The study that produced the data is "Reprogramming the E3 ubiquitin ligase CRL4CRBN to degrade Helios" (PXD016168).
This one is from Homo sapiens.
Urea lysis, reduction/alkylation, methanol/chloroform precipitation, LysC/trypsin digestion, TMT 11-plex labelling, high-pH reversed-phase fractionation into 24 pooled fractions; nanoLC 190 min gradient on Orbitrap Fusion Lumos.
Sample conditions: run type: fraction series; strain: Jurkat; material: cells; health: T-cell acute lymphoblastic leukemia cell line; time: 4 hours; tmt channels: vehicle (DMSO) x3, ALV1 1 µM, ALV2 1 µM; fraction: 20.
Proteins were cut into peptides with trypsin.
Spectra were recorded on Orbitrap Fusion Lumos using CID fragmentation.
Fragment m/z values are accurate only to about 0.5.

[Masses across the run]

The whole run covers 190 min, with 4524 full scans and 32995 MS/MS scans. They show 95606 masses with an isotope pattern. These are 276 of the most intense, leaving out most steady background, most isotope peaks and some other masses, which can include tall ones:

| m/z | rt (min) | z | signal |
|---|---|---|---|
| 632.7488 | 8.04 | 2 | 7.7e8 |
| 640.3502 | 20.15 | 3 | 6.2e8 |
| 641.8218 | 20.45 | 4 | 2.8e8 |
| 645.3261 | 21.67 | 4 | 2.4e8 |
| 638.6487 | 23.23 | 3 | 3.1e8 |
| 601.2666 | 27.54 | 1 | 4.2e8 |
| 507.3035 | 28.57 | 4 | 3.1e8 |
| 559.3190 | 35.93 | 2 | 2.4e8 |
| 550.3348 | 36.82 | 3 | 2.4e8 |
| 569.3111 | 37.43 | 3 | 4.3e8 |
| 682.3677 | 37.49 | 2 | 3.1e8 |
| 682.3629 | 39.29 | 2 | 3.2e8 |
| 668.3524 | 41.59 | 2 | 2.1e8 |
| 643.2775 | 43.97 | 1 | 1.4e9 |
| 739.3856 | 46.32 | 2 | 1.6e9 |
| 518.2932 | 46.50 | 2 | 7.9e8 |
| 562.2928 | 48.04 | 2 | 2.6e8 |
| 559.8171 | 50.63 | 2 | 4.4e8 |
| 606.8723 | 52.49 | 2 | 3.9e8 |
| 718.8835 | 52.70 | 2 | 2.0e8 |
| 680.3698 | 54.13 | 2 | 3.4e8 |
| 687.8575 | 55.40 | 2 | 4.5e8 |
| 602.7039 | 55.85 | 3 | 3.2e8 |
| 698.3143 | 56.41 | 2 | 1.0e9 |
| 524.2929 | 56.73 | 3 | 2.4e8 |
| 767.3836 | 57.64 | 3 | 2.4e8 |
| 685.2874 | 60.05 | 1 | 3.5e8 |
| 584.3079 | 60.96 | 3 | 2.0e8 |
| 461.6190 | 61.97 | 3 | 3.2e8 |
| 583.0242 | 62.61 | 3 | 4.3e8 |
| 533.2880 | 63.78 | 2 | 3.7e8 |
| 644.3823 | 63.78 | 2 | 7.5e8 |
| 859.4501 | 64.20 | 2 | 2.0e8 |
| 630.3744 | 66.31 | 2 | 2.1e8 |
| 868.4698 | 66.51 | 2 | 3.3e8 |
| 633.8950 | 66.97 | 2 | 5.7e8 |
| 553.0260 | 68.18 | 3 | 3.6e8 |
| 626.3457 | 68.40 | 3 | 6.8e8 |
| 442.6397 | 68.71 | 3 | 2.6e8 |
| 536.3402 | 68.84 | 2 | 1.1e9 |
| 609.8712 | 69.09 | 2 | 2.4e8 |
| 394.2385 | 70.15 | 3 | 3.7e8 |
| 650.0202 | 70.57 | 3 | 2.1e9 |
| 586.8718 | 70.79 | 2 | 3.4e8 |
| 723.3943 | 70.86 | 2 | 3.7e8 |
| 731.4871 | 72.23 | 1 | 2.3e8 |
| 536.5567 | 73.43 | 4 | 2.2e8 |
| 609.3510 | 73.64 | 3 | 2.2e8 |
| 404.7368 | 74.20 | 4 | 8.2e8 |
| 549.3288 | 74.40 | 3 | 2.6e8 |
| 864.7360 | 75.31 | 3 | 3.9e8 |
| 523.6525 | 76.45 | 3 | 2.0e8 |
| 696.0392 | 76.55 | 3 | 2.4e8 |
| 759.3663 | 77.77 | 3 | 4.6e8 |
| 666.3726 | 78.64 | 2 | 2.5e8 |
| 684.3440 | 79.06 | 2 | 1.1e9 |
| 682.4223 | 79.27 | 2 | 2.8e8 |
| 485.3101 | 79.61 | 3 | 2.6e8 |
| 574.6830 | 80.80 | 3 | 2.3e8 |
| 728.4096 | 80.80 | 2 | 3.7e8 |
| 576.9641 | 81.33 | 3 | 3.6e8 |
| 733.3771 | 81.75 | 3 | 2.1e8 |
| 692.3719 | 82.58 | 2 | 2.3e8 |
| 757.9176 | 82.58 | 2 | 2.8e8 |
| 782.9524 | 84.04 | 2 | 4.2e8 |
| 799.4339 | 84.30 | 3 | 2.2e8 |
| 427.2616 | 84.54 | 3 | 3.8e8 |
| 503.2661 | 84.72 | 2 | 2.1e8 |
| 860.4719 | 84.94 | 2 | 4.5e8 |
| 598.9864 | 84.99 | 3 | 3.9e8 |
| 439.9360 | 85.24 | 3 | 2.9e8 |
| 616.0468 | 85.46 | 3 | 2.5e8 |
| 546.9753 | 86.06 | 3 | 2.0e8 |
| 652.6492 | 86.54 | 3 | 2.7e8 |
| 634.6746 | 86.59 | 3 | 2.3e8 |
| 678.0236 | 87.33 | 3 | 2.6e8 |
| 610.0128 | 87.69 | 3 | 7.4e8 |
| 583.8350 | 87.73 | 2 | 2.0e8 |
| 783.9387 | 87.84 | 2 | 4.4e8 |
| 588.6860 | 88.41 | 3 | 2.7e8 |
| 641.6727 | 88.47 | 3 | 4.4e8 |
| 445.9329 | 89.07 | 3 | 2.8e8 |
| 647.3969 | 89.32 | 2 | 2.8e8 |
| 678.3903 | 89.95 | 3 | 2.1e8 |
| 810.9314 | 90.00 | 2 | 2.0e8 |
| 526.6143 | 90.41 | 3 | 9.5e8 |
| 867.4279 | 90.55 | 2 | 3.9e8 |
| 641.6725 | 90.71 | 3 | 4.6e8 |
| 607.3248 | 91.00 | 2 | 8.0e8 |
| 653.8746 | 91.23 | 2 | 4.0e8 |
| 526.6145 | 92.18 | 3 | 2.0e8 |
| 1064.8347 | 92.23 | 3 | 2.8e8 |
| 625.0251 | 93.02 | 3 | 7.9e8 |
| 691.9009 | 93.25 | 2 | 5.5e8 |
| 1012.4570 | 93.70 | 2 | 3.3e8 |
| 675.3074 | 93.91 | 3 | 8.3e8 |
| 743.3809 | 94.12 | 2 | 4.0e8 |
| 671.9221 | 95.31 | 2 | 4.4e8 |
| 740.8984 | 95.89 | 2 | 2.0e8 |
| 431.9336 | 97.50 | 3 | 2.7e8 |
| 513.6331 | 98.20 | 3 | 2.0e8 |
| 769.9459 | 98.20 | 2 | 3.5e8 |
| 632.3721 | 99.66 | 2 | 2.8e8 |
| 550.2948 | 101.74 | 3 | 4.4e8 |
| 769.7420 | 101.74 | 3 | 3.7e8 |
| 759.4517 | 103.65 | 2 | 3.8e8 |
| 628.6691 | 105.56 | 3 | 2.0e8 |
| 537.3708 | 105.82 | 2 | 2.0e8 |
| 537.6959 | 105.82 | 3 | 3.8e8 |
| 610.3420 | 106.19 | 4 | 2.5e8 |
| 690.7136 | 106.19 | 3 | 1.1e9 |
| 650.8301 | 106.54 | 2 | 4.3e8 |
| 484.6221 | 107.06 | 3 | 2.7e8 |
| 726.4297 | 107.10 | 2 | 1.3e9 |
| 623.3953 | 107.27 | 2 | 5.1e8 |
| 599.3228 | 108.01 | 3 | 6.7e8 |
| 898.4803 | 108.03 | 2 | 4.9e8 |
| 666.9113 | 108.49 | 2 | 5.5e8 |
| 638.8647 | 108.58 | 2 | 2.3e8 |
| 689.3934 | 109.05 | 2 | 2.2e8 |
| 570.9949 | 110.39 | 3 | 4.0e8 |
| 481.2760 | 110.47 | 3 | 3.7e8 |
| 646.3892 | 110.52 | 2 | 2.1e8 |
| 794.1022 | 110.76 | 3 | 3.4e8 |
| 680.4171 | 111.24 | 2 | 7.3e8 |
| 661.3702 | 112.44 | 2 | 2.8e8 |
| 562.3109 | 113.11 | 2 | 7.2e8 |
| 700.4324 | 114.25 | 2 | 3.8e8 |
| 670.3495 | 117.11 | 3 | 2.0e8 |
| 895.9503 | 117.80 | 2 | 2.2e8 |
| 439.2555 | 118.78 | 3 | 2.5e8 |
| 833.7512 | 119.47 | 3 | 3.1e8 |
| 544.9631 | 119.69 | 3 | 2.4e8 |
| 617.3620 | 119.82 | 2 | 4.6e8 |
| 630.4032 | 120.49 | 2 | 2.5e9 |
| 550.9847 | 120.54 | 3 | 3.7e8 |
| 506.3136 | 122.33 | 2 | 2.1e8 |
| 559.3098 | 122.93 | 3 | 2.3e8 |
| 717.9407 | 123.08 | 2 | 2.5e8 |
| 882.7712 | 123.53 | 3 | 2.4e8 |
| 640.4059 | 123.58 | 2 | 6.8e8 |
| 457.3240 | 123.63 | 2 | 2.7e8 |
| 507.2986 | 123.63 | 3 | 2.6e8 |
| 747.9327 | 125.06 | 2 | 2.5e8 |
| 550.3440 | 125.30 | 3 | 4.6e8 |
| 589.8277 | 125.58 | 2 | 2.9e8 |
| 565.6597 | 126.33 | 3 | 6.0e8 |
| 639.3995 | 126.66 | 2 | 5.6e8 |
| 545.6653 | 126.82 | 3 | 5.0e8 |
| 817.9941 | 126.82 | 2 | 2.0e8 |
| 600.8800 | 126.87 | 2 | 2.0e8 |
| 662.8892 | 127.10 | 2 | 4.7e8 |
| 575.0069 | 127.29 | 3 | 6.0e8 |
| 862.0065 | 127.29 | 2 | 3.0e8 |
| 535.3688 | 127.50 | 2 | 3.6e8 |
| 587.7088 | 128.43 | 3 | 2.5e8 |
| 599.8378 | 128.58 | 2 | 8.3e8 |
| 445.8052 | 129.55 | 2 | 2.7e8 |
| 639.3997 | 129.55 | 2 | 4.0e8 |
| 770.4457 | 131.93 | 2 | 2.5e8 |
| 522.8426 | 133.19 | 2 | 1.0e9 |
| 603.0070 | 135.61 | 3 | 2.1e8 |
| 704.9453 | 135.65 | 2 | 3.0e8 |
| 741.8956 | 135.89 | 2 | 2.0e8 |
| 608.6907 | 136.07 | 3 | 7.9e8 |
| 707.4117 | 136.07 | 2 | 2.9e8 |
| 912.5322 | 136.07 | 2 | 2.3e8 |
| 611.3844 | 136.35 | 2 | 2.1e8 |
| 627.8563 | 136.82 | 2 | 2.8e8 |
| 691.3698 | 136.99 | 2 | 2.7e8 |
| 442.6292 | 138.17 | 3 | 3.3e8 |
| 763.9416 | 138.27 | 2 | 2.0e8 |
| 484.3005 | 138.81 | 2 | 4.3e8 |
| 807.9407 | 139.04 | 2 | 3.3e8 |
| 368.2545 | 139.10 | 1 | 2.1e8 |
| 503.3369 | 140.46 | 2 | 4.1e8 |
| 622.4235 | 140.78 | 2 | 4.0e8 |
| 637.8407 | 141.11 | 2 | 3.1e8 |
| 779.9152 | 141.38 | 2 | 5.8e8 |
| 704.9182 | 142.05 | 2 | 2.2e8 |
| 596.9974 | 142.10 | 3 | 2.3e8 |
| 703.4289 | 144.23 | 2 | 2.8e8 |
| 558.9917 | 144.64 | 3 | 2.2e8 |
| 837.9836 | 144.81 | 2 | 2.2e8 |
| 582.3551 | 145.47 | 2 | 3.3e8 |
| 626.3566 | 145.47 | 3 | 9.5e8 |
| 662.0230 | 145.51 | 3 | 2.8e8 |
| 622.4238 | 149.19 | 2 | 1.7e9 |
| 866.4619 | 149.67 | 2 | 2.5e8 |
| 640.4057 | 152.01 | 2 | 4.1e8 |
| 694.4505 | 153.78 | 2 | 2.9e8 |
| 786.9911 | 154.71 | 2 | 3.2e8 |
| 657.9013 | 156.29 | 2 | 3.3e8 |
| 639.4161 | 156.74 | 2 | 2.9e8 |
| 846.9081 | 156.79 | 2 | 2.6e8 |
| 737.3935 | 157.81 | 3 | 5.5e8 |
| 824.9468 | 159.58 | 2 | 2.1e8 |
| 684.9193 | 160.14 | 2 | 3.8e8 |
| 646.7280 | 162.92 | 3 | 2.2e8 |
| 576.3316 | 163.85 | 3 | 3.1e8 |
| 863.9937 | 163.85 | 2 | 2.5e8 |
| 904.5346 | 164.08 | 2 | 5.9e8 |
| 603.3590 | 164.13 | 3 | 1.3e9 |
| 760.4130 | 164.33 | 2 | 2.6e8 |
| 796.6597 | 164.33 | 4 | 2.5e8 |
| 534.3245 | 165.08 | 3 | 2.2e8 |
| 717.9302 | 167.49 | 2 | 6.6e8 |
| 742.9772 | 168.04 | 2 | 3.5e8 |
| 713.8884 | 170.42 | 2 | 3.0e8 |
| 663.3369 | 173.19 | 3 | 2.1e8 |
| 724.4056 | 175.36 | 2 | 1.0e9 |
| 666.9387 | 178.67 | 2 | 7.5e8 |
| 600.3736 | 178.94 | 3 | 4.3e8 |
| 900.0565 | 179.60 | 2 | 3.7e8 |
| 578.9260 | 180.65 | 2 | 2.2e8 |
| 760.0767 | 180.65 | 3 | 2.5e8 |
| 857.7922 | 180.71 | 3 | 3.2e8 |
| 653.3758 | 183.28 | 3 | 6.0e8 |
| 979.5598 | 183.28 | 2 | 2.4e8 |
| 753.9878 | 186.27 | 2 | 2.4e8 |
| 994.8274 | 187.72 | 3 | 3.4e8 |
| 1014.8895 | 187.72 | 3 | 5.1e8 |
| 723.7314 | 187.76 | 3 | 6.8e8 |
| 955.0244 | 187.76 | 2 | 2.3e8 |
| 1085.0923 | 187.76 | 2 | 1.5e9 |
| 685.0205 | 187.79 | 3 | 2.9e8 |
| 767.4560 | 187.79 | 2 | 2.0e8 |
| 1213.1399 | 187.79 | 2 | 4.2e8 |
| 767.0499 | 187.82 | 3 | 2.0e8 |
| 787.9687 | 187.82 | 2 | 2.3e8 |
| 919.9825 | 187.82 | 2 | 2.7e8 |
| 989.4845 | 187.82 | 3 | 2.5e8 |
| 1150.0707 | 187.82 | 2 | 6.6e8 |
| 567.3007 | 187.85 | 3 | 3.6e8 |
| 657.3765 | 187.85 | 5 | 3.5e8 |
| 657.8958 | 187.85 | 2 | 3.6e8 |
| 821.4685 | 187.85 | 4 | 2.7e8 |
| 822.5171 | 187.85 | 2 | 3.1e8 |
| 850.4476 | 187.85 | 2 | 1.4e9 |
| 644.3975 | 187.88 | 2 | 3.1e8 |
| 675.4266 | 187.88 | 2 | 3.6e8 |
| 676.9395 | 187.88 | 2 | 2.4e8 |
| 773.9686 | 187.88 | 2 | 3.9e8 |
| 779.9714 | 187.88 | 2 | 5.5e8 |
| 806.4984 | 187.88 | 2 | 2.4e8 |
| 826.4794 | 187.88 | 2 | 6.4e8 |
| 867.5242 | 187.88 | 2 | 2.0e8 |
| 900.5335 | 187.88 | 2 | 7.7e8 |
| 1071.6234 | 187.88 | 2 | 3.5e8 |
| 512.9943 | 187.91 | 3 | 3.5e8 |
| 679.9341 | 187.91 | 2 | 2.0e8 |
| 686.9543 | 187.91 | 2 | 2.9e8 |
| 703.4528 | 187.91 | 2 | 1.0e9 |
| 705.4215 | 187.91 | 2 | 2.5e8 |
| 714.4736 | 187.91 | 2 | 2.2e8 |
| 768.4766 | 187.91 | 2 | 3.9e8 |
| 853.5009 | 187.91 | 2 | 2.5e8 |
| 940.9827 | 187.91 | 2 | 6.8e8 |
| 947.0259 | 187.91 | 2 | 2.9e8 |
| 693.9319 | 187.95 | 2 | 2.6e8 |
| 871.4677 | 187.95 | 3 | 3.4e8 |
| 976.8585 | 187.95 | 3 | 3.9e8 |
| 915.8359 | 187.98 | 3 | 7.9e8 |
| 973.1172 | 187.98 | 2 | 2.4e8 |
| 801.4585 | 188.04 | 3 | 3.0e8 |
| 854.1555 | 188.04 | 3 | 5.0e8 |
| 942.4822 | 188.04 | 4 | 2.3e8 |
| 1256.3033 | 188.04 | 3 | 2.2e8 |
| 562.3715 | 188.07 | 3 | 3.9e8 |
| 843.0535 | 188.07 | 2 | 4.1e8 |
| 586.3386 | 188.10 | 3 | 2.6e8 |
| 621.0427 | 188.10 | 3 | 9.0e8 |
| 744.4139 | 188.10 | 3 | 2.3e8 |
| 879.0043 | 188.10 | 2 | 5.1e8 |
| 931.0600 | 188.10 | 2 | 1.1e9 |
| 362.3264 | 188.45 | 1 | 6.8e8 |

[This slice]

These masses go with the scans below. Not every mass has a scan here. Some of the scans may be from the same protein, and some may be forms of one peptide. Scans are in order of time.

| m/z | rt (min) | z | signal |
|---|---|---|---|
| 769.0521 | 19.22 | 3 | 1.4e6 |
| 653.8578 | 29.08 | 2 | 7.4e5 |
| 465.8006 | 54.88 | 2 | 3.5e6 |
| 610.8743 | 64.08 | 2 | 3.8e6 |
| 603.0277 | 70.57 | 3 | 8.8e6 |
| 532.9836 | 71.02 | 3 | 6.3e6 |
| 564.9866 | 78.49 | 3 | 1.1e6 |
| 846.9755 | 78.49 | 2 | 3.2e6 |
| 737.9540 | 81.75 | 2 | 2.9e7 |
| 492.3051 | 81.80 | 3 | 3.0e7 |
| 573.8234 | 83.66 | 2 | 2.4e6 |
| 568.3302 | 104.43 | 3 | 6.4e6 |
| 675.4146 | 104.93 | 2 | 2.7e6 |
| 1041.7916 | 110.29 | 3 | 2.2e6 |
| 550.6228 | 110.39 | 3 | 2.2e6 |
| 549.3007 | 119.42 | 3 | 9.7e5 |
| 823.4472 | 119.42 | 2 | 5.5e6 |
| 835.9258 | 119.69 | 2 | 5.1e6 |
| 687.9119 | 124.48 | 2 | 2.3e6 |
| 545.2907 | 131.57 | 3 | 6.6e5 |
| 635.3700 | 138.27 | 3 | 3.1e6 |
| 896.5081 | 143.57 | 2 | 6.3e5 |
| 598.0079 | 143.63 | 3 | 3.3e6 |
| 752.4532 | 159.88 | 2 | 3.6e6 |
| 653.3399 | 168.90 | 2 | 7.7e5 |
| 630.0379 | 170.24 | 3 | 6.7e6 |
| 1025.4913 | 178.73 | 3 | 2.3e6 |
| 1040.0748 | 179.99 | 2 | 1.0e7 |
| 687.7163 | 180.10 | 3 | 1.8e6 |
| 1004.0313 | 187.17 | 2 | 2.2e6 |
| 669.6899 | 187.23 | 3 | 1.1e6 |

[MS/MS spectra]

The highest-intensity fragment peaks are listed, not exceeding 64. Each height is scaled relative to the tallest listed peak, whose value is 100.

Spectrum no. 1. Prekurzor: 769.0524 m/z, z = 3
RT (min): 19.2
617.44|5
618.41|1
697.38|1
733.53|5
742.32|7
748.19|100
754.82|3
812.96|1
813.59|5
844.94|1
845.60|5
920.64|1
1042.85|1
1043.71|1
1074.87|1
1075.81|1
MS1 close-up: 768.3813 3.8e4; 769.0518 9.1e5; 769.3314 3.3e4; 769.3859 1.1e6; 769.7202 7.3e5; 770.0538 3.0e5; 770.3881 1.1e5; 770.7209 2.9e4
Hits:
* (+229.16)-NTGN(+0.98)GTQSSM(+15.99)GSPLTRPTPR (low, 50%)
* something unlisted (low, 50%)
Fragment annotation:
617.44: b4
618.41: b4 13C
733.53: b13^2+

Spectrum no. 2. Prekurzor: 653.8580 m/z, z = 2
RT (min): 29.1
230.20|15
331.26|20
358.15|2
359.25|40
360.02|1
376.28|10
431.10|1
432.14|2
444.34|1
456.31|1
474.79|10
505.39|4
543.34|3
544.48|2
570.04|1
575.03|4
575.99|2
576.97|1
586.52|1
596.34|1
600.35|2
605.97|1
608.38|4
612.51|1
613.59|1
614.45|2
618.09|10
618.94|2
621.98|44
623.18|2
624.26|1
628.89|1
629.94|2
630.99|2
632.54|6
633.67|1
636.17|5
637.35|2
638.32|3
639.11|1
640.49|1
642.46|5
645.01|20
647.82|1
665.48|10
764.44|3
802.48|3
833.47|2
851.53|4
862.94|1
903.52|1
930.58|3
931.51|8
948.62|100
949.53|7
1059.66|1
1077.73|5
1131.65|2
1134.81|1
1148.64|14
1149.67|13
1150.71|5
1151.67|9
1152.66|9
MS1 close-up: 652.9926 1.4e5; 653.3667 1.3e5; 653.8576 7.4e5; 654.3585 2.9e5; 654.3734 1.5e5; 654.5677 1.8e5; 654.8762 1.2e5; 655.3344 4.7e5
Hits:
* (+229.16)-EPSVC(+57.02)EK(+229.16) (very high, 99%)
Fragment annotation:
331.26: a1
359.25: b1
376.28: y1
474.79: y6^2+
505.39: y2
543.34: b3
642.46: b4
645.01: p-H2O^2+
665.48: y3
764.44: y4
802.48: b5
851.53: y5
930.58: y6-H2O
931.51: b6
948.62: y6
949.53: y6 13C

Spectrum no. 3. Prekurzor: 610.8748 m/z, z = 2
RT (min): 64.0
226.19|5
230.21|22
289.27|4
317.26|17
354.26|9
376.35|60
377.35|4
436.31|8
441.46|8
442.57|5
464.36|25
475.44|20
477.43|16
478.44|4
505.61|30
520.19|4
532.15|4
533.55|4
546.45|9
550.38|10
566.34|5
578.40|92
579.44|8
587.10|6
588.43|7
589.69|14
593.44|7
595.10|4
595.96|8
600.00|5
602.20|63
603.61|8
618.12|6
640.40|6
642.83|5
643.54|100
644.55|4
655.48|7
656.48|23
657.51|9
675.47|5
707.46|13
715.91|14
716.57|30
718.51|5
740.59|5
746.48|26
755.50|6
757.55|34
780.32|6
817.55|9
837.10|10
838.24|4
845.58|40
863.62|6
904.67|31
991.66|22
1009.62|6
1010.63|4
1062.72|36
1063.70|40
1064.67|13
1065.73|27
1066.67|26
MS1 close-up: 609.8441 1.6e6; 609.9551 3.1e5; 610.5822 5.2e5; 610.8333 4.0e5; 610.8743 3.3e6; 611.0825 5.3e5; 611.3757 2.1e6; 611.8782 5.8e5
Hits:
* (+229.16)-SFNPAVK(+229.16) (very high, 99%)
Fragment annotation:
289.27: a1
317.26: b1
376.35: y1
377.35: y1 13C
436.31: a2
464.36: b2
475.44: y2
546.45: y3
550.38: a3
578.40: b3
579.44: b3 13C
602.20: p-H2O^2+
643.54: y4
644.55: y4 13C
675.47: b4
718.51: a5
740.59: y5-NH3
746.48: b5
757.55: y5
817.55: a6
845.58: b6
904.67: y6

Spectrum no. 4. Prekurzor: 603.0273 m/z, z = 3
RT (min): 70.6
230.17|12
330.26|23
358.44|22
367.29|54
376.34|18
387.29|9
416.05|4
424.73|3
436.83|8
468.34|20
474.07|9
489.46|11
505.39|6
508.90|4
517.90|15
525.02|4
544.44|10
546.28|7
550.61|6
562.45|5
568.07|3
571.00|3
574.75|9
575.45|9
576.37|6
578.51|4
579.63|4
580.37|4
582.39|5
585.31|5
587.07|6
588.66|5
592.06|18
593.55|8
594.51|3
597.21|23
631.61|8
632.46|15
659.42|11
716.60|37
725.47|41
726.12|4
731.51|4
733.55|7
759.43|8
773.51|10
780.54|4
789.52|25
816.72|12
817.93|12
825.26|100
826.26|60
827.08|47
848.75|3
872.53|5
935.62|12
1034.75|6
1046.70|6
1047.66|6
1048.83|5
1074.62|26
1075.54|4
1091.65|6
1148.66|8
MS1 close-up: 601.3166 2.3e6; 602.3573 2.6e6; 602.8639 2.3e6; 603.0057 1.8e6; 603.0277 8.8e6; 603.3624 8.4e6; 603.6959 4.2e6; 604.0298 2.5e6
Hits:
* (+229.16)-QWSQLSDK(+229.16)K(+229.16) (very high, 99%)
Fragment annotation:
330.26: a1
367.29: y2^2+
376.34: y1
436.83: b5^2+
468.34: y4^2+
525.02: y5^2+
544.44: b2
597.21: p-H2O^3+
632.46: y7^2+
716.60: b8^2+
725.47: y8^2+
733.55: y2
759.43: b4
848.75: y3
872.53: b5
935.62: y4
1074.62: b7
1075.54: b7 13C

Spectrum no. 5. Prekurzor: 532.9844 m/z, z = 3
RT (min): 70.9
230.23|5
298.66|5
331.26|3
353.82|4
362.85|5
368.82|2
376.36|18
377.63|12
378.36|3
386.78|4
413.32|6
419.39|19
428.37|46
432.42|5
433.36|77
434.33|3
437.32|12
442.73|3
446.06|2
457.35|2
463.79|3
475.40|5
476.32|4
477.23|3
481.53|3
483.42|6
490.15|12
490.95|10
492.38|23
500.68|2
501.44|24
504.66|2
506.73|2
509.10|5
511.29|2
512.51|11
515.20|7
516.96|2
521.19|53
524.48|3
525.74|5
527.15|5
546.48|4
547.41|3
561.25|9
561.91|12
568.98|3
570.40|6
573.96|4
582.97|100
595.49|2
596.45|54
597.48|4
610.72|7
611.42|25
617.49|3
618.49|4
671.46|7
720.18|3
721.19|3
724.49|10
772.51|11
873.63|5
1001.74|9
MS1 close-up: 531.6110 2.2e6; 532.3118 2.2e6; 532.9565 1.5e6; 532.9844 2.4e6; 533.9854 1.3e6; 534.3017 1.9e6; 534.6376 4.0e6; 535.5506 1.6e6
Hits:
* (+229.16)-GAVLTTTQYGK(+229.16) (very high, 99%)
Fragment annotation:
376.36: y1
386.78: b6^2+
413.32: y5^2+
428.37: b7-H2O^2+
433.36: y2
434.33: y2 13C
437.32: b7^2+
457.35: b3
463.79: y6^2+
492.38: b8-H2O^2+
501.44: b8^2+
561.91: y8-H2O^2+
570.40: b4
582.97: b9^2+
596.45: y3
597.48: y3 13C
611.42: b10^2+ or y9-H2O^2+
671.46: b5
724.49: y4
772.51: b6
873.63: b7
1001.74: b8

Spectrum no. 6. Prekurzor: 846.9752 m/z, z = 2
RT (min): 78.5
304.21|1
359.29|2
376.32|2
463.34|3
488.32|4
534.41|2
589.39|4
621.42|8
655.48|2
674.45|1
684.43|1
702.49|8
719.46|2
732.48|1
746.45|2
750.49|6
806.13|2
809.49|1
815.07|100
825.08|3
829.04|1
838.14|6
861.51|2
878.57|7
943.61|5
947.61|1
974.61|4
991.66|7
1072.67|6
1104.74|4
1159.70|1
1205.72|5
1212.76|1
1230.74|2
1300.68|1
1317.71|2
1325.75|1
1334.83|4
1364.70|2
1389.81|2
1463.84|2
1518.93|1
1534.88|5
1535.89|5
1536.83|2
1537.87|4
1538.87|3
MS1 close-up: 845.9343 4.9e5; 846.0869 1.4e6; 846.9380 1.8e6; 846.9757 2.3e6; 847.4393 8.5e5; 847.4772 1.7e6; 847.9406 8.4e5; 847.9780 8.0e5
Hits:
* (+229.16)-EETLLQESASK(+229.16) (very high, 99%)
Fragment annotation:
376.32: y1
463.34: y2
488.32: b2
534.41: y3
589.39: b3
621.42: y4
684.43: b4-H2O
702.49: b4
732.48: y5-H2O
750.49: y5
838.14: p-H2O^2+
861.51: y6-NH3
878.57: y6
943.61: b6
974.61: y7-NH3
991.66: y7
1072.67: b7
1104.74: y8
1159.70: b8
1205.72: y9
1230.74: b9
1317.71: b10
1334.83: y10

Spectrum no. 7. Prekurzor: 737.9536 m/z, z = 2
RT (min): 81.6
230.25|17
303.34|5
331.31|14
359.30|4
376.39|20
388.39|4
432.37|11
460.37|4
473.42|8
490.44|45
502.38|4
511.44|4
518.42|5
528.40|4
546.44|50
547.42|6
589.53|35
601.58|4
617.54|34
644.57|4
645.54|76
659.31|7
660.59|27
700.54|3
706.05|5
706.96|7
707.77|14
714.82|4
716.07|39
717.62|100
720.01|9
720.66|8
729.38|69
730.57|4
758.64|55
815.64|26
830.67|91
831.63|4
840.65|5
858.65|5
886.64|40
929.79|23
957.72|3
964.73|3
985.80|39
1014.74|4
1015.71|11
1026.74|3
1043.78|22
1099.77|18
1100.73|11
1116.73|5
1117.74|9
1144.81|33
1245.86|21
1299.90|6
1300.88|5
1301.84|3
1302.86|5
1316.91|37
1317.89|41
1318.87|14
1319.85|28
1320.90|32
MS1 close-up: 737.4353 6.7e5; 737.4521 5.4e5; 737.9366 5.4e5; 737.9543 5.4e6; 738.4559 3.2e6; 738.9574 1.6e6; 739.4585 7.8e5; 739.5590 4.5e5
Hits:
* (+229.16)-TTNVLGAVNK(+229.16) (very high, 99%)
Fragment annotation:
303.34: a1
331.31: b1
376.39: y1
432.37: b2
473.42: y2-NH3
490.44: y2
518.42: a3
528.40: b3-H2O
546.44: b3
547.42: b3 13C
589.53: y3
617.54: a4
645.54: b4
660.59: y4
700.54: y5-NH3
717.62: y5
729.38: p-H2O^2+
758.64: b5
815.64: b6
830.67: y6
831.63: y6 13C
858.65: a7
886.64: b7
929.79: y7
957.72: a8
985.80: b8
1026.74: y8-NH3
1043.78: y8
1099.77: b9
1100.73: b9 13C
1144.81: y9

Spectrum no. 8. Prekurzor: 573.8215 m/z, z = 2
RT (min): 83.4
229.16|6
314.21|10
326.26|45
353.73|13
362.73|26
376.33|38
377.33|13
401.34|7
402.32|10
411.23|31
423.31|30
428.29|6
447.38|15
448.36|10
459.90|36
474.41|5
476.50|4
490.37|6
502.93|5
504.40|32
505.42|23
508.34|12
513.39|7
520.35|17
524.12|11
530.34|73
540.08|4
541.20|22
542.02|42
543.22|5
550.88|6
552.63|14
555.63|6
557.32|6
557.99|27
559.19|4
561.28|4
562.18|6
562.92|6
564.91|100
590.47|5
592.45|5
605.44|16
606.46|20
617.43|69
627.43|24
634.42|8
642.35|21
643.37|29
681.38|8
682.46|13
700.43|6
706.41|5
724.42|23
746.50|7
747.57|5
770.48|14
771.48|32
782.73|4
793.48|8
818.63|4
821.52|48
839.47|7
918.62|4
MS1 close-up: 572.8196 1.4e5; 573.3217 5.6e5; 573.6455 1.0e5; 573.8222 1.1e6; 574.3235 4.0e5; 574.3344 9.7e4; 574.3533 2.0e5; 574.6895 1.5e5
Hits:
* (+229.16)-GNEPPPPPL (very high, 99%)
Fragment annotation:
229.16: y2
326.26: y3
401.34: b2
423.31: y4
513.39: b3-NH3
520.35: y5
530.34: b3
564.91: p-H2O^2+
617.43: y6
627.43: b4
706.41: b5-H2O
724.42: b5
746.50: y7
747.57: y7 13C
793.48: a6
821.52: b6
918.62: b7

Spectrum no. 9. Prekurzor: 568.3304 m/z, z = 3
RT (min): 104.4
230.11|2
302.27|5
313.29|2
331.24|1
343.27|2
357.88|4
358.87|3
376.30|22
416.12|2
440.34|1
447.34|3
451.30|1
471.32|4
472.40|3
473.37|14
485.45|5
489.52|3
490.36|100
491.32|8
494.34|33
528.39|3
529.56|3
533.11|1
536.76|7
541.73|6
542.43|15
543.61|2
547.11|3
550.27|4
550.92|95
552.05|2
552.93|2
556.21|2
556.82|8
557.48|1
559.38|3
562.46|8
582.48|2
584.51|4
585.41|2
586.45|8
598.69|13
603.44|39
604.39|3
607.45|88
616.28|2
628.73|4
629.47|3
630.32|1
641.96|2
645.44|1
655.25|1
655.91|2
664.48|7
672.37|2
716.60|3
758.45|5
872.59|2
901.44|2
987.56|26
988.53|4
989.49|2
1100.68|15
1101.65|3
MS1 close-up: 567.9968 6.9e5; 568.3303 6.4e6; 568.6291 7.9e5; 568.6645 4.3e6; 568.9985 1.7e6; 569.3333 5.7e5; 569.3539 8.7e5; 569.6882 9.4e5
Hits:
* (+229.16)-LQASENDLLNK(+229.16) (very high, 99%)
Fragment annotation:
302.27: y3^2+
343.27: b1
376.30: y1
471.32: b2
473.37: y6^2+ or y2-NH3
490.36: y2
491.32: y2 13C
494.34: b7^2+
542.43: b3
543.61: b3 13C
550.92: b8^2+
562.46: p-H2O^3+
586.45: y3-NH3
598.69: b9-H2O^2+
603.44: y3
604.39: y3 13C
607.45: b9^2+
629.47: b4
630.32: b4 13C
664.48: b10^2+
716.60: y4
758.45: b5
872.59: b6
987.56: b7
988.53: b7 13C
1100.68: b8
1101.65: b8 13C

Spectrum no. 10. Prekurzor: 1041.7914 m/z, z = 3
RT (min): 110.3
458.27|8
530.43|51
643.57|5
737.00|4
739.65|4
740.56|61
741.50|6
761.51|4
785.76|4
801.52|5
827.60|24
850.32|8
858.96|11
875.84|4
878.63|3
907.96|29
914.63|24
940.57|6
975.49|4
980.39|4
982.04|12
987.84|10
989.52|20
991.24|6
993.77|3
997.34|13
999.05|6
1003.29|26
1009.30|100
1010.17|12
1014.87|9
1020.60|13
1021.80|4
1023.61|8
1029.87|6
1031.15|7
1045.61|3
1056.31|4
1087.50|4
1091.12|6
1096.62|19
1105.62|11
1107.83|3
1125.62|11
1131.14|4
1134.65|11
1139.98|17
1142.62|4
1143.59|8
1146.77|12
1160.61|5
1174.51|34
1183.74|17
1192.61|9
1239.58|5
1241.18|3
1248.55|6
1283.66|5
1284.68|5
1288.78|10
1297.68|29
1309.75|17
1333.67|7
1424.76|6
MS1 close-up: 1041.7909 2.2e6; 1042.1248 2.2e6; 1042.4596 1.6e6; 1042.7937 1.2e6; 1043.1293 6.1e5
Hits:
* (+229.16)-LDSSEM(+15.99)DHS(+79.97)ENEDYTMSSPLPGK(+229.16) (moderate, 80%)
* (+229.16)-LDSS(+79.97)EM(+15.99)DHSENEDYTMSSPLPGK(+229.16) (very low, 10%)
* (+229.16)-LDS(+79.97)SEM(+15.99)DHSENEDYTMSSPLPGK(+229.16) (very low, 5%)
Fragment annotation (top candidate):
458.27: b2
530.43: y3
643.57: y4
737.00: b11-H3PO4^2+
740.56: y5
741.50: y5 13C
761.51: b5
801.52: b12-H3PO4^2+
827.60: y6
850.32: b12^2+
858.96: b13-H3PO4^2+
907.96: b13^2+
914.63: y7
940.57: b14-H3PO4^2+
980.39: b14-H2O^2+
989.52: b14^2+
991.24: b15-H3PO4^2+
1009.30: p-H3PO4^3+
1023.61: b7
1045.61: y8
1096.62: b16-H2O^2+
1105.62: b16^2+
1139.98: b17-H2O^2+
1142.62: b8-H2O
1143.59: b18-H3PO4^2+ or b8-NH3
1146.77: y9
1160.61: b8
1183.74: b18-H2O^2+
1192.61: b18^2+
1248.55: b20-H3PO4^2+
1288.78: b20-H2O^2+
1297.68: b20^2+
1309.75: y10
1333.67: y21^2+
1424.76: y11

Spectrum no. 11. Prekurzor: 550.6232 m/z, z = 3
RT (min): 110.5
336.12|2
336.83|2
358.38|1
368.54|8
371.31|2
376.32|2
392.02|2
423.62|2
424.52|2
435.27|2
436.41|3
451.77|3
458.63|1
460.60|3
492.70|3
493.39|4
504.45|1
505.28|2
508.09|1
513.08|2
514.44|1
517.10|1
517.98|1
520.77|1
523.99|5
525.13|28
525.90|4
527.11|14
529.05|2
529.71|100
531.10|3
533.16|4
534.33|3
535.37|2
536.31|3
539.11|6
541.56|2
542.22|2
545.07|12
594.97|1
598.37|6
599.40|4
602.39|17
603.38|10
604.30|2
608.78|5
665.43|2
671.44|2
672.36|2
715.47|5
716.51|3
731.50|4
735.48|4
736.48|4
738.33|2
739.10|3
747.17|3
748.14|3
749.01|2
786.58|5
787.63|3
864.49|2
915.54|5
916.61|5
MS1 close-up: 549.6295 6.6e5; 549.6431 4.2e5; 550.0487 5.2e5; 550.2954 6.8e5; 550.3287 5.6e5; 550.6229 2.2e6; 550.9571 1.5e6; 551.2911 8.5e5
Hits:
* (+229.16)-GISDLAQ(+0.98)HYLM(+15.99)R (very high, 98%)
Fragment annotation:
368.54: y5^2+
435.27: y3
525.13: y8^2+
527.11: b8^2+
545.07: p-H2O^3+
598.37: y4
602.39: b4
715.47: b5
735.48: y5
786.58: b6
787.63: b6 13C
915.54: b7

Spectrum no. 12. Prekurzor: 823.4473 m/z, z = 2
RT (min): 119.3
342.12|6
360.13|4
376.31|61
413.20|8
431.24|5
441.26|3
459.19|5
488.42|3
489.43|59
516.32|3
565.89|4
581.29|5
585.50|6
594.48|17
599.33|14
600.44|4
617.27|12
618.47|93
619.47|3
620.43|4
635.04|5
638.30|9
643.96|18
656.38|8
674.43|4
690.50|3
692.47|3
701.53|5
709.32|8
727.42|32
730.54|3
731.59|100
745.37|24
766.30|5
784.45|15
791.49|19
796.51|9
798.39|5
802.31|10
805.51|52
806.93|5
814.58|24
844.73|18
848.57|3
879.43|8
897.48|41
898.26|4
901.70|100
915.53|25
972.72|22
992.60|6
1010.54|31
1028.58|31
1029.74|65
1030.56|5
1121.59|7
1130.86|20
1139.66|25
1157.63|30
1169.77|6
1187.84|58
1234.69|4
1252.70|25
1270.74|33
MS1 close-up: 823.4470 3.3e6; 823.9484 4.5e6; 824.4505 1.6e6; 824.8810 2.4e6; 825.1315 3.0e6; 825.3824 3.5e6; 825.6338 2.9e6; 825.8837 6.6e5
Hits:
* EDDVGTGAGLLEIK(+229.16) (very high, 99%)
Fragment annotation:
342.12: b3-H2O
360.13: b3
376.31: y1
431.24: a4
441.26: b4-H2O
459.19: b4
488.42: a5
489.43: y2
516.32: b5
565.89: y9^2+
585.50: y10-H2O^2+
594.48: y10^2+
599.33: b6-H2O
617.27: b6
618.47: y3
619.47: y3 13C
643.96: y11^2+
656.38: b7-H2O
674.43: b7
701.53: y12^2+
727.42: b8-H2O
731.59: y4
745.37: b8
784.45: b9-H2O
802.31: b9
814.58: p-H2O^2+
844.73: y5
897.48: b10-H2O
901.70: y6
915.53: b10
972.72: y7
1010.54: b11-H2O
1028.58: b11
1029.74: y8
1030.56: y8 13C
1130.86: y9
1139.66: b12-H2O
1157.63: b12
1169.77: y10-H2O
1187.84: y10
1252.70: b13-H2O
1270.74: b13

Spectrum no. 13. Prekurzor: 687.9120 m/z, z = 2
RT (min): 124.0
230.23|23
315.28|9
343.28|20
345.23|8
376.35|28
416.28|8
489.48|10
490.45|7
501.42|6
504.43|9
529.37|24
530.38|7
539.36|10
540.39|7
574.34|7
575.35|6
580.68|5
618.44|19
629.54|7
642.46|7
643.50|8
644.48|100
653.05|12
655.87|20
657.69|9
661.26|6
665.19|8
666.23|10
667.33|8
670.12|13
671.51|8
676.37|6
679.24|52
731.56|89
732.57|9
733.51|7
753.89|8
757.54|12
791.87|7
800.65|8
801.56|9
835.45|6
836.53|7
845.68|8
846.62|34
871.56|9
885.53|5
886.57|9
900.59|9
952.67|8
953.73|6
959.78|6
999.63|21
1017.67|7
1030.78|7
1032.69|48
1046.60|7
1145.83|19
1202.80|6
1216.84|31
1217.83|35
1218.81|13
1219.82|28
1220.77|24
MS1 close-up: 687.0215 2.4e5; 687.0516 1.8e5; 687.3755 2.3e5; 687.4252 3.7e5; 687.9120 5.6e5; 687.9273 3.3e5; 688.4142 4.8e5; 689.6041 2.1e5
Hits:
* (+229.16)-LWDLNQK(+229.16) (very high, 99%)
Fragment annotation:
315.28: a1
343.28: b1
376.35: y1
501.42: a2
504.43: y2
529.37: b2
530.38: b2 13C
618.44: y3
644.48: b3
679.24: p-H2O^2+
731.56: y4
732.57: y4 13C
757.54: b4
846.62: y5
871.56: b5
999.63: b6
1032.69: y6

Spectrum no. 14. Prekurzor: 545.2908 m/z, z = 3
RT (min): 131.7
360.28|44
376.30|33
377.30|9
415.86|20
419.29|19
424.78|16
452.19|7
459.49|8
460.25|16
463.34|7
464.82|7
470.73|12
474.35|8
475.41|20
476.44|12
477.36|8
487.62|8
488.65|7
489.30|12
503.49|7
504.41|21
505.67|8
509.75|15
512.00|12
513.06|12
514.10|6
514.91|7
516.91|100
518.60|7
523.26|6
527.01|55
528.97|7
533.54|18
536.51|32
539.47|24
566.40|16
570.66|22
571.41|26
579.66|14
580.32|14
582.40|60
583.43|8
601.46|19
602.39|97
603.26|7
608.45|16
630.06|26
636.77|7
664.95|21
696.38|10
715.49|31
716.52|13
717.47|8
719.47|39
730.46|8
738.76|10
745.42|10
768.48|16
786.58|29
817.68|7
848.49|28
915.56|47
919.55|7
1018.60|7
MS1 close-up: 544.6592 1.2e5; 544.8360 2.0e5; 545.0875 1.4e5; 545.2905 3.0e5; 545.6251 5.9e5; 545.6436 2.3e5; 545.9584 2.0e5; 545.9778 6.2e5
Against scan 11, the neutral mass is about 16.00 Da lighter. The peaks in common include scan 11's b4, b5, b6, b7 and b8^2+. Shifted by that mass, divided by the ion's charge: that scan's y3 to 419.29, y4 to 582.40, y5 to 719.47, y5^2+ to 360.28, y8^2+ to 516.91.
Hits:
* (+229.16)-GISDLAQ(+0.98)HYLMR (very high, 99%)
Fragment annotation:
360.28: y5^2+
419.29: y3
424.78: y6^2+
460.25: y7^2+
516.91: y8^2+
527.01: b8^2+
539.47: p-H2O^3+
582.40: y4
583.43: y4 13C
602.39: b4
603.26: b4 13C
608.45: b9^2+
664.95: b10^2+
715.49: b5
716.52: b5 13C
719.47: y5
730.46: b11^2+
768.48: b6-H2O
786.58: b6
848.49: y6
915.56: b7
919.55: y7

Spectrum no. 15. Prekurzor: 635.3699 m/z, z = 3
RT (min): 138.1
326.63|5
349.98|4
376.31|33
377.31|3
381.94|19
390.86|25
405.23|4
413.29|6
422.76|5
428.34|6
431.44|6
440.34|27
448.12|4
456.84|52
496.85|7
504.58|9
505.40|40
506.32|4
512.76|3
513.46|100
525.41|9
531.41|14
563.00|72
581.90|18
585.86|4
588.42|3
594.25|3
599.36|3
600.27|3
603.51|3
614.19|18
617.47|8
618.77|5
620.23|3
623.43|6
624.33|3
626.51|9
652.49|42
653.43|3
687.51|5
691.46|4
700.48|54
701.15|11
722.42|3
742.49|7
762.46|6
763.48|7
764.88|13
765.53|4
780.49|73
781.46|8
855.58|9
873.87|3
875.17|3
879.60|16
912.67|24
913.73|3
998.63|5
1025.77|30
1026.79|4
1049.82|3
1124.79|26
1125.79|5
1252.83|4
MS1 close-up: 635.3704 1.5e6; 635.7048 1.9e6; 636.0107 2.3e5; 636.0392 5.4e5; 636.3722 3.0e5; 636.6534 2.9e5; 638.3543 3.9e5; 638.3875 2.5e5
Hits:
* (+229.16)-STLPNLGLVQM(+15.99)EK(+229.16) (very high, 99%)
Fragment annotation:
376.31: y1
377.31: y1 13C
390.86: y4^2+
428.34: b6^2+
440.34: y5^2+
456.84: b7^2+
496.85: y6^2+
504.58: b8-H2O^2+
505.40: y2
506.32: y2 13C
513.46: b8^2+
525.41: y7^2+
531.41: b3
563.00: b9^2+
581.90: y8^2+
652.49: y3
653.43: y3 13C
687.51: y10^2+
691.46: b11-H2O^2+
700.48: b11^2+
742.49: b5
762.46: y4-H2O
763.48: y4-NH3
764.88: b12^2+
780.49: y4
781.46: y4 13C
855.58: b6
879.60: y5
912.67: b7
913.73: b7 13C
1025.77: b8
1026.79: b8 13C
1049.82: y7
1124.79: b9
1125.79: b9 13C
1252.83: b10

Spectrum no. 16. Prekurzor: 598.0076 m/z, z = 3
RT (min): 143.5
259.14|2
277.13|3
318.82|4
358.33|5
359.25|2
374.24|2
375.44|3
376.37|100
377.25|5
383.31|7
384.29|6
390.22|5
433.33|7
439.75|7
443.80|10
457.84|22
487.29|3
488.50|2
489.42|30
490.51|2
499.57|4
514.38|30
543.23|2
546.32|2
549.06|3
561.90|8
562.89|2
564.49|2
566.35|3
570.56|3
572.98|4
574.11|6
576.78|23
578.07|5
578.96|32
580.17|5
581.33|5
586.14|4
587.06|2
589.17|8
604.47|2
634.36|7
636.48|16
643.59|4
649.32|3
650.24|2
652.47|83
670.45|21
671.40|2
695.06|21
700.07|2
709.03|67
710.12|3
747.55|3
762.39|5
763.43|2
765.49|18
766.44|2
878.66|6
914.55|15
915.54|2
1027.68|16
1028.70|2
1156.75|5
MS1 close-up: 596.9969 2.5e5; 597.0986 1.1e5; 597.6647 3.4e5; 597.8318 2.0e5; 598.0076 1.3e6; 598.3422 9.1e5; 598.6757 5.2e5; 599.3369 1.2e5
Hits:
* (+229.16)-QPTNPFLEM(+15.99)IK(+229.16) (very high, 99%)
Fragment annotation:
318.82: y3^2+
376.37: y1
377.25: y1 13C
383.31: y4^2+
439.75: y5^2+
457.84: b6^2+
489.42: y2
490.51: y2 13C
514.38: b7^2+
561.90: y7^2+
578.96: b8^2+
636.48: y3
652.47: b9^2+ or b4-H2O
670.45: b4
671.40: b4 13C
709.03: b10^2+
747.55: y4-H2O
765.49: y4
766.44: y4 13C
878.66: y5
914.55: b6
915.54: b6 13C
1027.68: b7
1028.70: b7 13C
1156.75: b8

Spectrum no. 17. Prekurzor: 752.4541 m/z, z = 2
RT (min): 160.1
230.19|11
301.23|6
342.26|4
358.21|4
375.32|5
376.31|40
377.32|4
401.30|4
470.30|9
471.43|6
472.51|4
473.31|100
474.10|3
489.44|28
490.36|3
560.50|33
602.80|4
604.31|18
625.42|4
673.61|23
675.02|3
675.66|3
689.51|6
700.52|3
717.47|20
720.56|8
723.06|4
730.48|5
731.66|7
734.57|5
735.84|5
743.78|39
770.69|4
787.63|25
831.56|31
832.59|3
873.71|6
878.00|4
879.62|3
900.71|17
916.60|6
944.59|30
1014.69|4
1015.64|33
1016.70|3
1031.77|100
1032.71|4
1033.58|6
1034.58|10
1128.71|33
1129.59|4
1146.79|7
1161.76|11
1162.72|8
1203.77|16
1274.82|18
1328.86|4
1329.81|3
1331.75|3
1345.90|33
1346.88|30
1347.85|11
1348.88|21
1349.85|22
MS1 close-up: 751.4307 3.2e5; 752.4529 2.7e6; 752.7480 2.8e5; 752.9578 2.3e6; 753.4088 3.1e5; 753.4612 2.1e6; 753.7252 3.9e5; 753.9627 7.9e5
Hits:
* (+229.16)-AGDMLNLALK(+229.16) (very high, 99%)
Fragment annotation:
301.23: b1
376.31: y1
377.32: y1 13C
473.31: b3
489.44: y2
490.36: y2 13C
560.50: y3
604.31: b4
673.61: y4
689.51: a5
717.47: b5
743.78: p-H2O^2+
787.63: y5
831.56: b6
832.59: b6 13C
900.71: y6
916.60: a7
944.59: b7
1014.69: y7-NH3
1015.64: b8
1016.70: b8 13C
1031.77: y7
1032.71: y7 13C
1128.71: b9
1129.59: b9 13C
1146.79: y8
1203.77: y9

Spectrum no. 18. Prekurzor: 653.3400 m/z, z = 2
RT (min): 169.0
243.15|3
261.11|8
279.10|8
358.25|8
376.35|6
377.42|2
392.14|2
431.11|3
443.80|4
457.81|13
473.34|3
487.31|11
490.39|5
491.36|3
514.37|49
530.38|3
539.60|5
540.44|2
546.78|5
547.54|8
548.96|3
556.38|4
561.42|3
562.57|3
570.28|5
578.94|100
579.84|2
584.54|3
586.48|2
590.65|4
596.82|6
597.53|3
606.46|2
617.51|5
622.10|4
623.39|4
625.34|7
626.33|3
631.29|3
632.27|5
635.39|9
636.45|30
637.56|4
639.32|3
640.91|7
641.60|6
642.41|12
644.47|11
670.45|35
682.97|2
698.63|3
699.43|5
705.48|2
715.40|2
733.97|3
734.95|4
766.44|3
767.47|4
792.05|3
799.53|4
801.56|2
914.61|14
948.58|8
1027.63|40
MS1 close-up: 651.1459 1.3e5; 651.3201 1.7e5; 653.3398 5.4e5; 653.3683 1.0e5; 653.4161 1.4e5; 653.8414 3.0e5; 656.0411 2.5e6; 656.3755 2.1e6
Relative to scan 16, the neutral mass is about 486.34 Da lighter. The peaks in common include scan 16's b4, b6 and b7. Moved by the same mass: scan 16's y4 to 279.10 (y2 here), y5 to 392.14 (y3 here).
Hits:
* (+229.16)-QPTNPFLEM (very high, 99%)
Fragment annotation:
261.11: y2-H2O
279.10: y2
358.25: b1
392.14: y3
556.38: b3
636.45: y5
637.56: y5 13C
642.41: a4
644.47: p-H2O^2+
670.45: b4
767.47: b5
914.61: b6
948.58: y8
1027.63: b7

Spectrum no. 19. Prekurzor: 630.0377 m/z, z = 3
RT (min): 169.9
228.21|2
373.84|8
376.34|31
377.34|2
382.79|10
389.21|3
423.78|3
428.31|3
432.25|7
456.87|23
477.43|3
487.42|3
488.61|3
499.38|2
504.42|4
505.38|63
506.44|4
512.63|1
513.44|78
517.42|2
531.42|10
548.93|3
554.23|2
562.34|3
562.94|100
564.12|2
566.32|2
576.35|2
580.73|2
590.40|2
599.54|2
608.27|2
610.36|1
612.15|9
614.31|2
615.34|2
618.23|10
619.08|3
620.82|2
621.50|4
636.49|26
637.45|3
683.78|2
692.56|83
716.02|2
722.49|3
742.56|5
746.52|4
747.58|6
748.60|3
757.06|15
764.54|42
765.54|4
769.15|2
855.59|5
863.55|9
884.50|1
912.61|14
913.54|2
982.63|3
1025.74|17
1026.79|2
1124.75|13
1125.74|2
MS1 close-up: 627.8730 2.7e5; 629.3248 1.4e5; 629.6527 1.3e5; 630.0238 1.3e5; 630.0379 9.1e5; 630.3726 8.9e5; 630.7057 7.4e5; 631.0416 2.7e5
Relative to scan 15, this peptide measures about 16.00 Da lighter. The peaks in common include that scan's b7, b7^2+, b8, b8^2+, b9, b9^2+, y1 and y2. Shifted by that mass, divided by the ion's charge: scan 15's b11^2+ to 692.56, b12^2+ to 757.06, y3 to 636.49, y4 to 764.54, y4^2+ to 382.79.
Hits:
* (+229.16)-STLPNLGLVQMEK(+229.16) (very high, 99%)
Fragment annotation:
376.34: y1
377.34: y1 13C
382.79: y4^2+
428.31: b6^2+
432.25: y5^2+
456.87: b7^2+
487.42: y2-H2O
504.42: b8-H2O^2+
505.38: y2
506.44: y2 13C
513.44: b8^2+
531.42: b3
562.94: b9^2+
618.23: b10-H2O^2+
636.49: y3
637.45: y3 13C
692.56: b11^2+
742.56: b5
746.52: y4-H2O
757.06: b12^2+
764.54: y4
765.54: y4 13C
855.59: b6
863.55: y5
912.61: b7
913.54: b7 13C
1025.74: b8
1026.79: b8 13C
1124.75: b9
1125.74: b9 13C

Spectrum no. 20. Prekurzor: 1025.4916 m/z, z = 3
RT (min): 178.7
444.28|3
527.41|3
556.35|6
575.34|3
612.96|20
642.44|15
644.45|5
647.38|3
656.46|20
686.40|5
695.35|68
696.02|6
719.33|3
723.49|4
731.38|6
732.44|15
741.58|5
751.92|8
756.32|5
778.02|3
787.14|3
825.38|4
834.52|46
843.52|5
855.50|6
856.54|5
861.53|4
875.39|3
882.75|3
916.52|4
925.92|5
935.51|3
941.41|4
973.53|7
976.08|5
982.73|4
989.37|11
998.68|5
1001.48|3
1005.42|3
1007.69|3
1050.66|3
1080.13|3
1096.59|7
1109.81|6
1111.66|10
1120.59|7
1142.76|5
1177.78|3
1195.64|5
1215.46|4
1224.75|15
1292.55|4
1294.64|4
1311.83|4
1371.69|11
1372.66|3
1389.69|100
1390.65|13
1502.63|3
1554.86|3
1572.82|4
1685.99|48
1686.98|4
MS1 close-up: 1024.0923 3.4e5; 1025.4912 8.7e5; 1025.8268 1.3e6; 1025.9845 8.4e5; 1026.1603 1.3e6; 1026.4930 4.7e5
Hits:
* (+229.16)-SPLDPDSGLLSC(+57.02)TLPN(+0.98)GFGGQSGPEGER (very high, 98%)
Fragment annotation:
527.41: b3
612.96: b10^2+
642.44: b4
644.45: y6
656.46: b11^2+
686.40: y14-H2O^2+
695.35: y14^2+
731.38: y7
751.92: y15^2+
834.52: b14-H2O^2+
843.52: b14^2+
916.52: y9
925.92: y18^2+
973.53: y10
982.73: y19^2+
998.68: b8
1080.13: b19^2+
1111.66: b9
1120.59: y11
1224.75: b10
1292.55: y13
1311.83: b11
1371.69: y14-H2O
1389.69: y14
1390.65: y14 13C
1554.86: b13-H2O
1572.82: b13
1685.99: b14
1686.98: b14 13C

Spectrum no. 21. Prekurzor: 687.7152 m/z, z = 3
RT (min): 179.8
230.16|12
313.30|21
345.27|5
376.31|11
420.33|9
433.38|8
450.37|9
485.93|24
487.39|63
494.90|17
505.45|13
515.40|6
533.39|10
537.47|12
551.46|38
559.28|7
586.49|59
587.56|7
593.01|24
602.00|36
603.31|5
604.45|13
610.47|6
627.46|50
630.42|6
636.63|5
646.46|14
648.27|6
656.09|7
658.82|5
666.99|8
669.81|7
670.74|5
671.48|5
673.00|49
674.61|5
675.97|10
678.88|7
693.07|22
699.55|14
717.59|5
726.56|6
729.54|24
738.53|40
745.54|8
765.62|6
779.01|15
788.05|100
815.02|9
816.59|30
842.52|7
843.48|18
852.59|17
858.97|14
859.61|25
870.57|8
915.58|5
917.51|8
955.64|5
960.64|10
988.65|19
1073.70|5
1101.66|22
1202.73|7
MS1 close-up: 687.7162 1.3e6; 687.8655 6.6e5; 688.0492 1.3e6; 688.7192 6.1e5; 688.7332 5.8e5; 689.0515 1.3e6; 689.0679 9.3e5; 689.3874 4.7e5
Hits: no confident match

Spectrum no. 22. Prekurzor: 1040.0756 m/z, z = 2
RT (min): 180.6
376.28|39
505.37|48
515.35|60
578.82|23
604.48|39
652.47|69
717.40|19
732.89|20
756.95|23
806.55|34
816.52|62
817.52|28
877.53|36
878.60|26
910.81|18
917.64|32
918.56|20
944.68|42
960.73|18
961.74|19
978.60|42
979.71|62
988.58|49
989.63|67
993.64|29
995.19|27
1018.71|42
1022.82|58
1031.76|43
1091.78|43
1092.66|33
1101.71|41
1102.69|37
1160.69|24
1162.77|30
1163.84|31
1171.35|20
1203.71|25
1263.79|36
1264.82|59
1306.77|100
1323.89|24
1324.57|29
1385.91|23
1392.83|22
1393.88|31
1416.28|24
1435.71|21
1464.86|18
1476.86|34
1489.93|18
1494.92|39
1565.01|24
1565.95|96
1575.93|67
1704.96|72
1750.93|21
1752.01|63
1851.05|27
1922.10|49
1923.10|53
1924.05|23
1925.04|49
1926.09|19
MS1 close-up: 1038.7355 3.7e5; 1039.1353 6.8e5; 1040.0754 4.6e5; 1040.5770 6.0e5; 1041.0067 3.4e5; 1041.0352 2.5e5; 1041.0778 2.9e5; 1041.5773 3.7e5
Hits:
* (+229.16)-VGEATETALTC(+57.02)LVEK(+229.16) (very high, 99%)
Fragment annotation:
376.28: y1
505.37: y2
515.35: b3
604.48: y3
717.40: y4
816.52: b6
817.52: b6 13C
877.53: y5
878.60: y5 13C
917.64: b7
918.56: b7 13C
978.60: y6
988.58: b8
1091.78: y7
1092.66: y7 13C
1101.71: b9
1162.77: y8
1263.79: y9
1392.83: y10
1565.01: y12
1750.93: y14

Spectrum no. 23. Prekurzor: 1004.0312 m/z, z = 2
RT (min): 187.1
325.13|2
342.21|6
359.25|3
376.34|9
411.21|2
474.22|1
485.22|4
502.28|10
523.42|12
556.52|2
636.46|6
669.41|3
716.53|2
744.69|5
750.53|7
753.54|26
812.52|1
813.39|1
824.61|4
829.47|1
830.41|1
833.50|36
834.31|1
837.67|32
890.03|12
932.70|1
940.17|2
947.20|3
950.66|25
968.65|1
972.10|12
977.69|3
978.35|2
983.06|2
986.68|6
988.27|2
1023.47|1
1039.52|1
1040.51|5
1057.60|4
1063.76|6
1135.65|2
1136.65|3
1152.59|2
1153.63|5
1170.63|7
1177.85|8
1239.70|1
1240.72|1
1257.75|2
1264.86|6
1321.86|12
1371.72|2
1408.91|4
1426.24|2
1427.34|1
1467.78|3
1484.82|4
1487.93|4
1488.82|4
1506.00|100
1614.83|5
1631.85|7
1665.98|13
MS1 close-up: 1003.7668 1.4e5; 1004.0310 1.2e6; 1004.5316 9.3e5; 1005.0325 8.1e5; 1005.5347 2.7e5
Hits:
* NNLC(+57.02)PSGSNIISNLFK(+229.16) (very high, 99%)
Fragment annotation:
342.21: b3
359.25: y1-NH3
376.34: y1
485.22: b4-NH3
502.28: b4
523.42: y2
636.46: y3
669.41: b6-NH3
744.69: y12-H2O^2+
750.53: y4
753.54: y12^2+
813.39: b8-NH3
824.61: y13-H2O^2+
833.50: y13^2+
837.67: y5
890.03: y14^2+
947.20: y15^2+
950.66: y6
1039.52: b10-H2O
1040.51: b10-NH3
1057.60: b10
1063.76: y7
1152.59: b11-H2O
1153.63: b11-NH3
1170.63: b11
1177.85: y8
1239.70: b12-H2O
1264.86: y9
1321.86: y10
1371.72: b13
1408.91: y11
1467.78: b14-NH3
1484.82: b14
1487.93: y12-H2O
1506.00: y12
1614.83: b15-NH3
1631.85: b15
1665.98: y13

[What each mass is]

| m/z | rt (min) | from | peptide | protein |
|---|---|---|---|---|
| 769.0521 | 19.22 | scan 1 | (+229.16)-NTGN(+0.98)GTQSSM(+15.99)GSPLTRPTPR (uncertain) | CLASP2, if the peptide is right |
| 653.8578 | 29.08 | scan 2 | (+229.16)-EPSVC(+57.02)EK(+229.16) | TBC1D1 |
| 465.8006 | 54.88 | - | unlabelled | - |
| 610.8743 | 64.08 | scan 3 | (+229.16)-SFNPAVK(+229.16) | NUFIP1 |
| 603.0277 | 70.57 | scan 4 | (+229.16)-QWSQLSDK(+229.16)K(+229.16) | UBTF |
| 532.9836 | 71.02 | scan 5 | (+229.16)-GAVLTTTQYGK(+229.16) | NUFIP1 |
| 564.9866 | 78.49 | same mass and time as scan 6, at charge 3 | (+229.16)-EETLLQESASK(+229.16) | BICD1 |
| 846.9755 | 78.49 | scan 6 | (+229.16)-EETLLQESASK(+229.16) | BICD1 |
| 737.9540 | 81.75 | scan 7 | (+229.16)-TTNVLGAVNK(+229.16) | PDS5B |
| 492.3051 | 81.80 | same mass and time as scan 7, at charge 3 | (+229.16)-TTNVLGAVNK(+229.16) | PDS5B |
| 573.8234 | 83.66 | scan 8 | (+229.16)-GNEPPPPPL | KCMF1 |
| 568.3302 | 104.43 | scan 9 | (+229.16)-LQASENDLLNK(+229.16) | TBC1D1 |
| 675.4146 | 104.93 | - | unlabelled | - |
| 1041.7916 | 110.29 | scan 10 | (+229.16)-LDSSEM(+15.99)DHS(+79.97)ENEDYTMSSPLPGK(+229.16) (site uncertain) | PDS5B |
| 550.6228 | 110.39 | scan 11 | (+229.16)-GISDLAQ(+0.98)HYLM(+15.99)R | CCT3 |
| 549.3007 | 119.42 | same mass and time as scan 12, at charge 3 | EDDVGTGAGLLEIK(+229.16) | CCT3 |
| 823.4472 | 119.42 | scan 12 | EDDVGTGAGLLEIK(+229.16) | CCT3 |
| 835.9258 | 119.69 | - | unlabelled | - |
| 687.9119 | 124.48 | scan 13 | (+229.16)-LWDLNQK(+229.16) | APAF1 |
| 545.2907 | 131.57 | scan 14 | (+229.16)-GISDLAQ(+0.98)HYLMR | CCT3 |
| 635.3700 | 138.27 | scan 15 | (+229.16)-STLPNLGLVQM(+15.99)EK(+229.16) | TBC1D1 |
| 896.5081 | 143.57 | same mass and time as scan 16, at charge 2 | (+229.16)-QPTNPFLEM(+15.99)IK(+229.16) | PDS5B |
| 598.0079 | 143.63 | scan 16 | (+229.16)-QPTNPFLEM(+15.99)IK(+229.16) | PDS5B |
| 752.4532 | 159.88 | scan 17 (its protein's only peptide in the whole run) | (+229.16)-AGDMLNLALK(+229.16) | PEX13 (rests on one peptide) |
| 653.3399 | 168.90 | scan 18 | (+229.16)-QPTNPFLEM | PDS5B (or a close relative) |
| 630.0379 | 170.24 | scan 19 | (+229.16)-STLPNLGLVQMEK(+229.16) | TBC1D1 |
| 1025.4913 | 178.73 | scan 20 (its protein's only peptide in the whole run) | (+229.16)-SPLDPDSGLLSC(+57.02)TLPN(+0.98)GFGGQSGPEGER | SENP3 (rests on one peptide) |
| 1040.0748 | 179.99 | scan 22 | (+229.16)-VGEATETALTC(+57.02)LVEK(+229.16) | ATP2A2 (or a close relative) |
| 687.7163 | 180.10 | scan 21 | unlabelled | - |
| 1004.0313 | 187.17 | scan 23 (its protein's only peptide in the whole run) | NNLC(+57.02)PSGSNIISNLFK(+229.16) | CD81 (rests on one peptide) |
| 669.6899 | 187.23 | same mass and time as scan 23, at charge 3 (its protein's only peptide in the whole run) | NNLC(+57.02)PSGSNIISNLFK(+229.16) | CD81 (rests on one peptide) |

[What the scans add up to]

- Scans 2, 9, 15 and 19: 3 peptides of TBC1 domain family member 1 (TBC1D1, Q86TI0). These scans cover residues 544-550, 744-754 and 1028-1040 of its 1168 residues.
- Scans 3 and 5: 2 peptides of FMR1-interacting protein NUFIP1 (NUFIP1, Q9UHK0). These scans cover residues 133-139 and 267-277 of its 495 residues.
- Scans 7, 10, 16 and 18: 4 peptides of Sister chromatid cohesion protein PDS5 homolog B (PDS5B, Q9NTI5). These scans cover residues 592-602, 1127-1136 and 1174-1196 of its 1447 residues. 1 of the peptides could also come from a close relative.
- Scans 11, 12 and 14: 2 peptides of T-complex protein 1 subunit gamma (CCT3, P49368). These scans cover residues 295-306 and 340-353 of its 545 residues.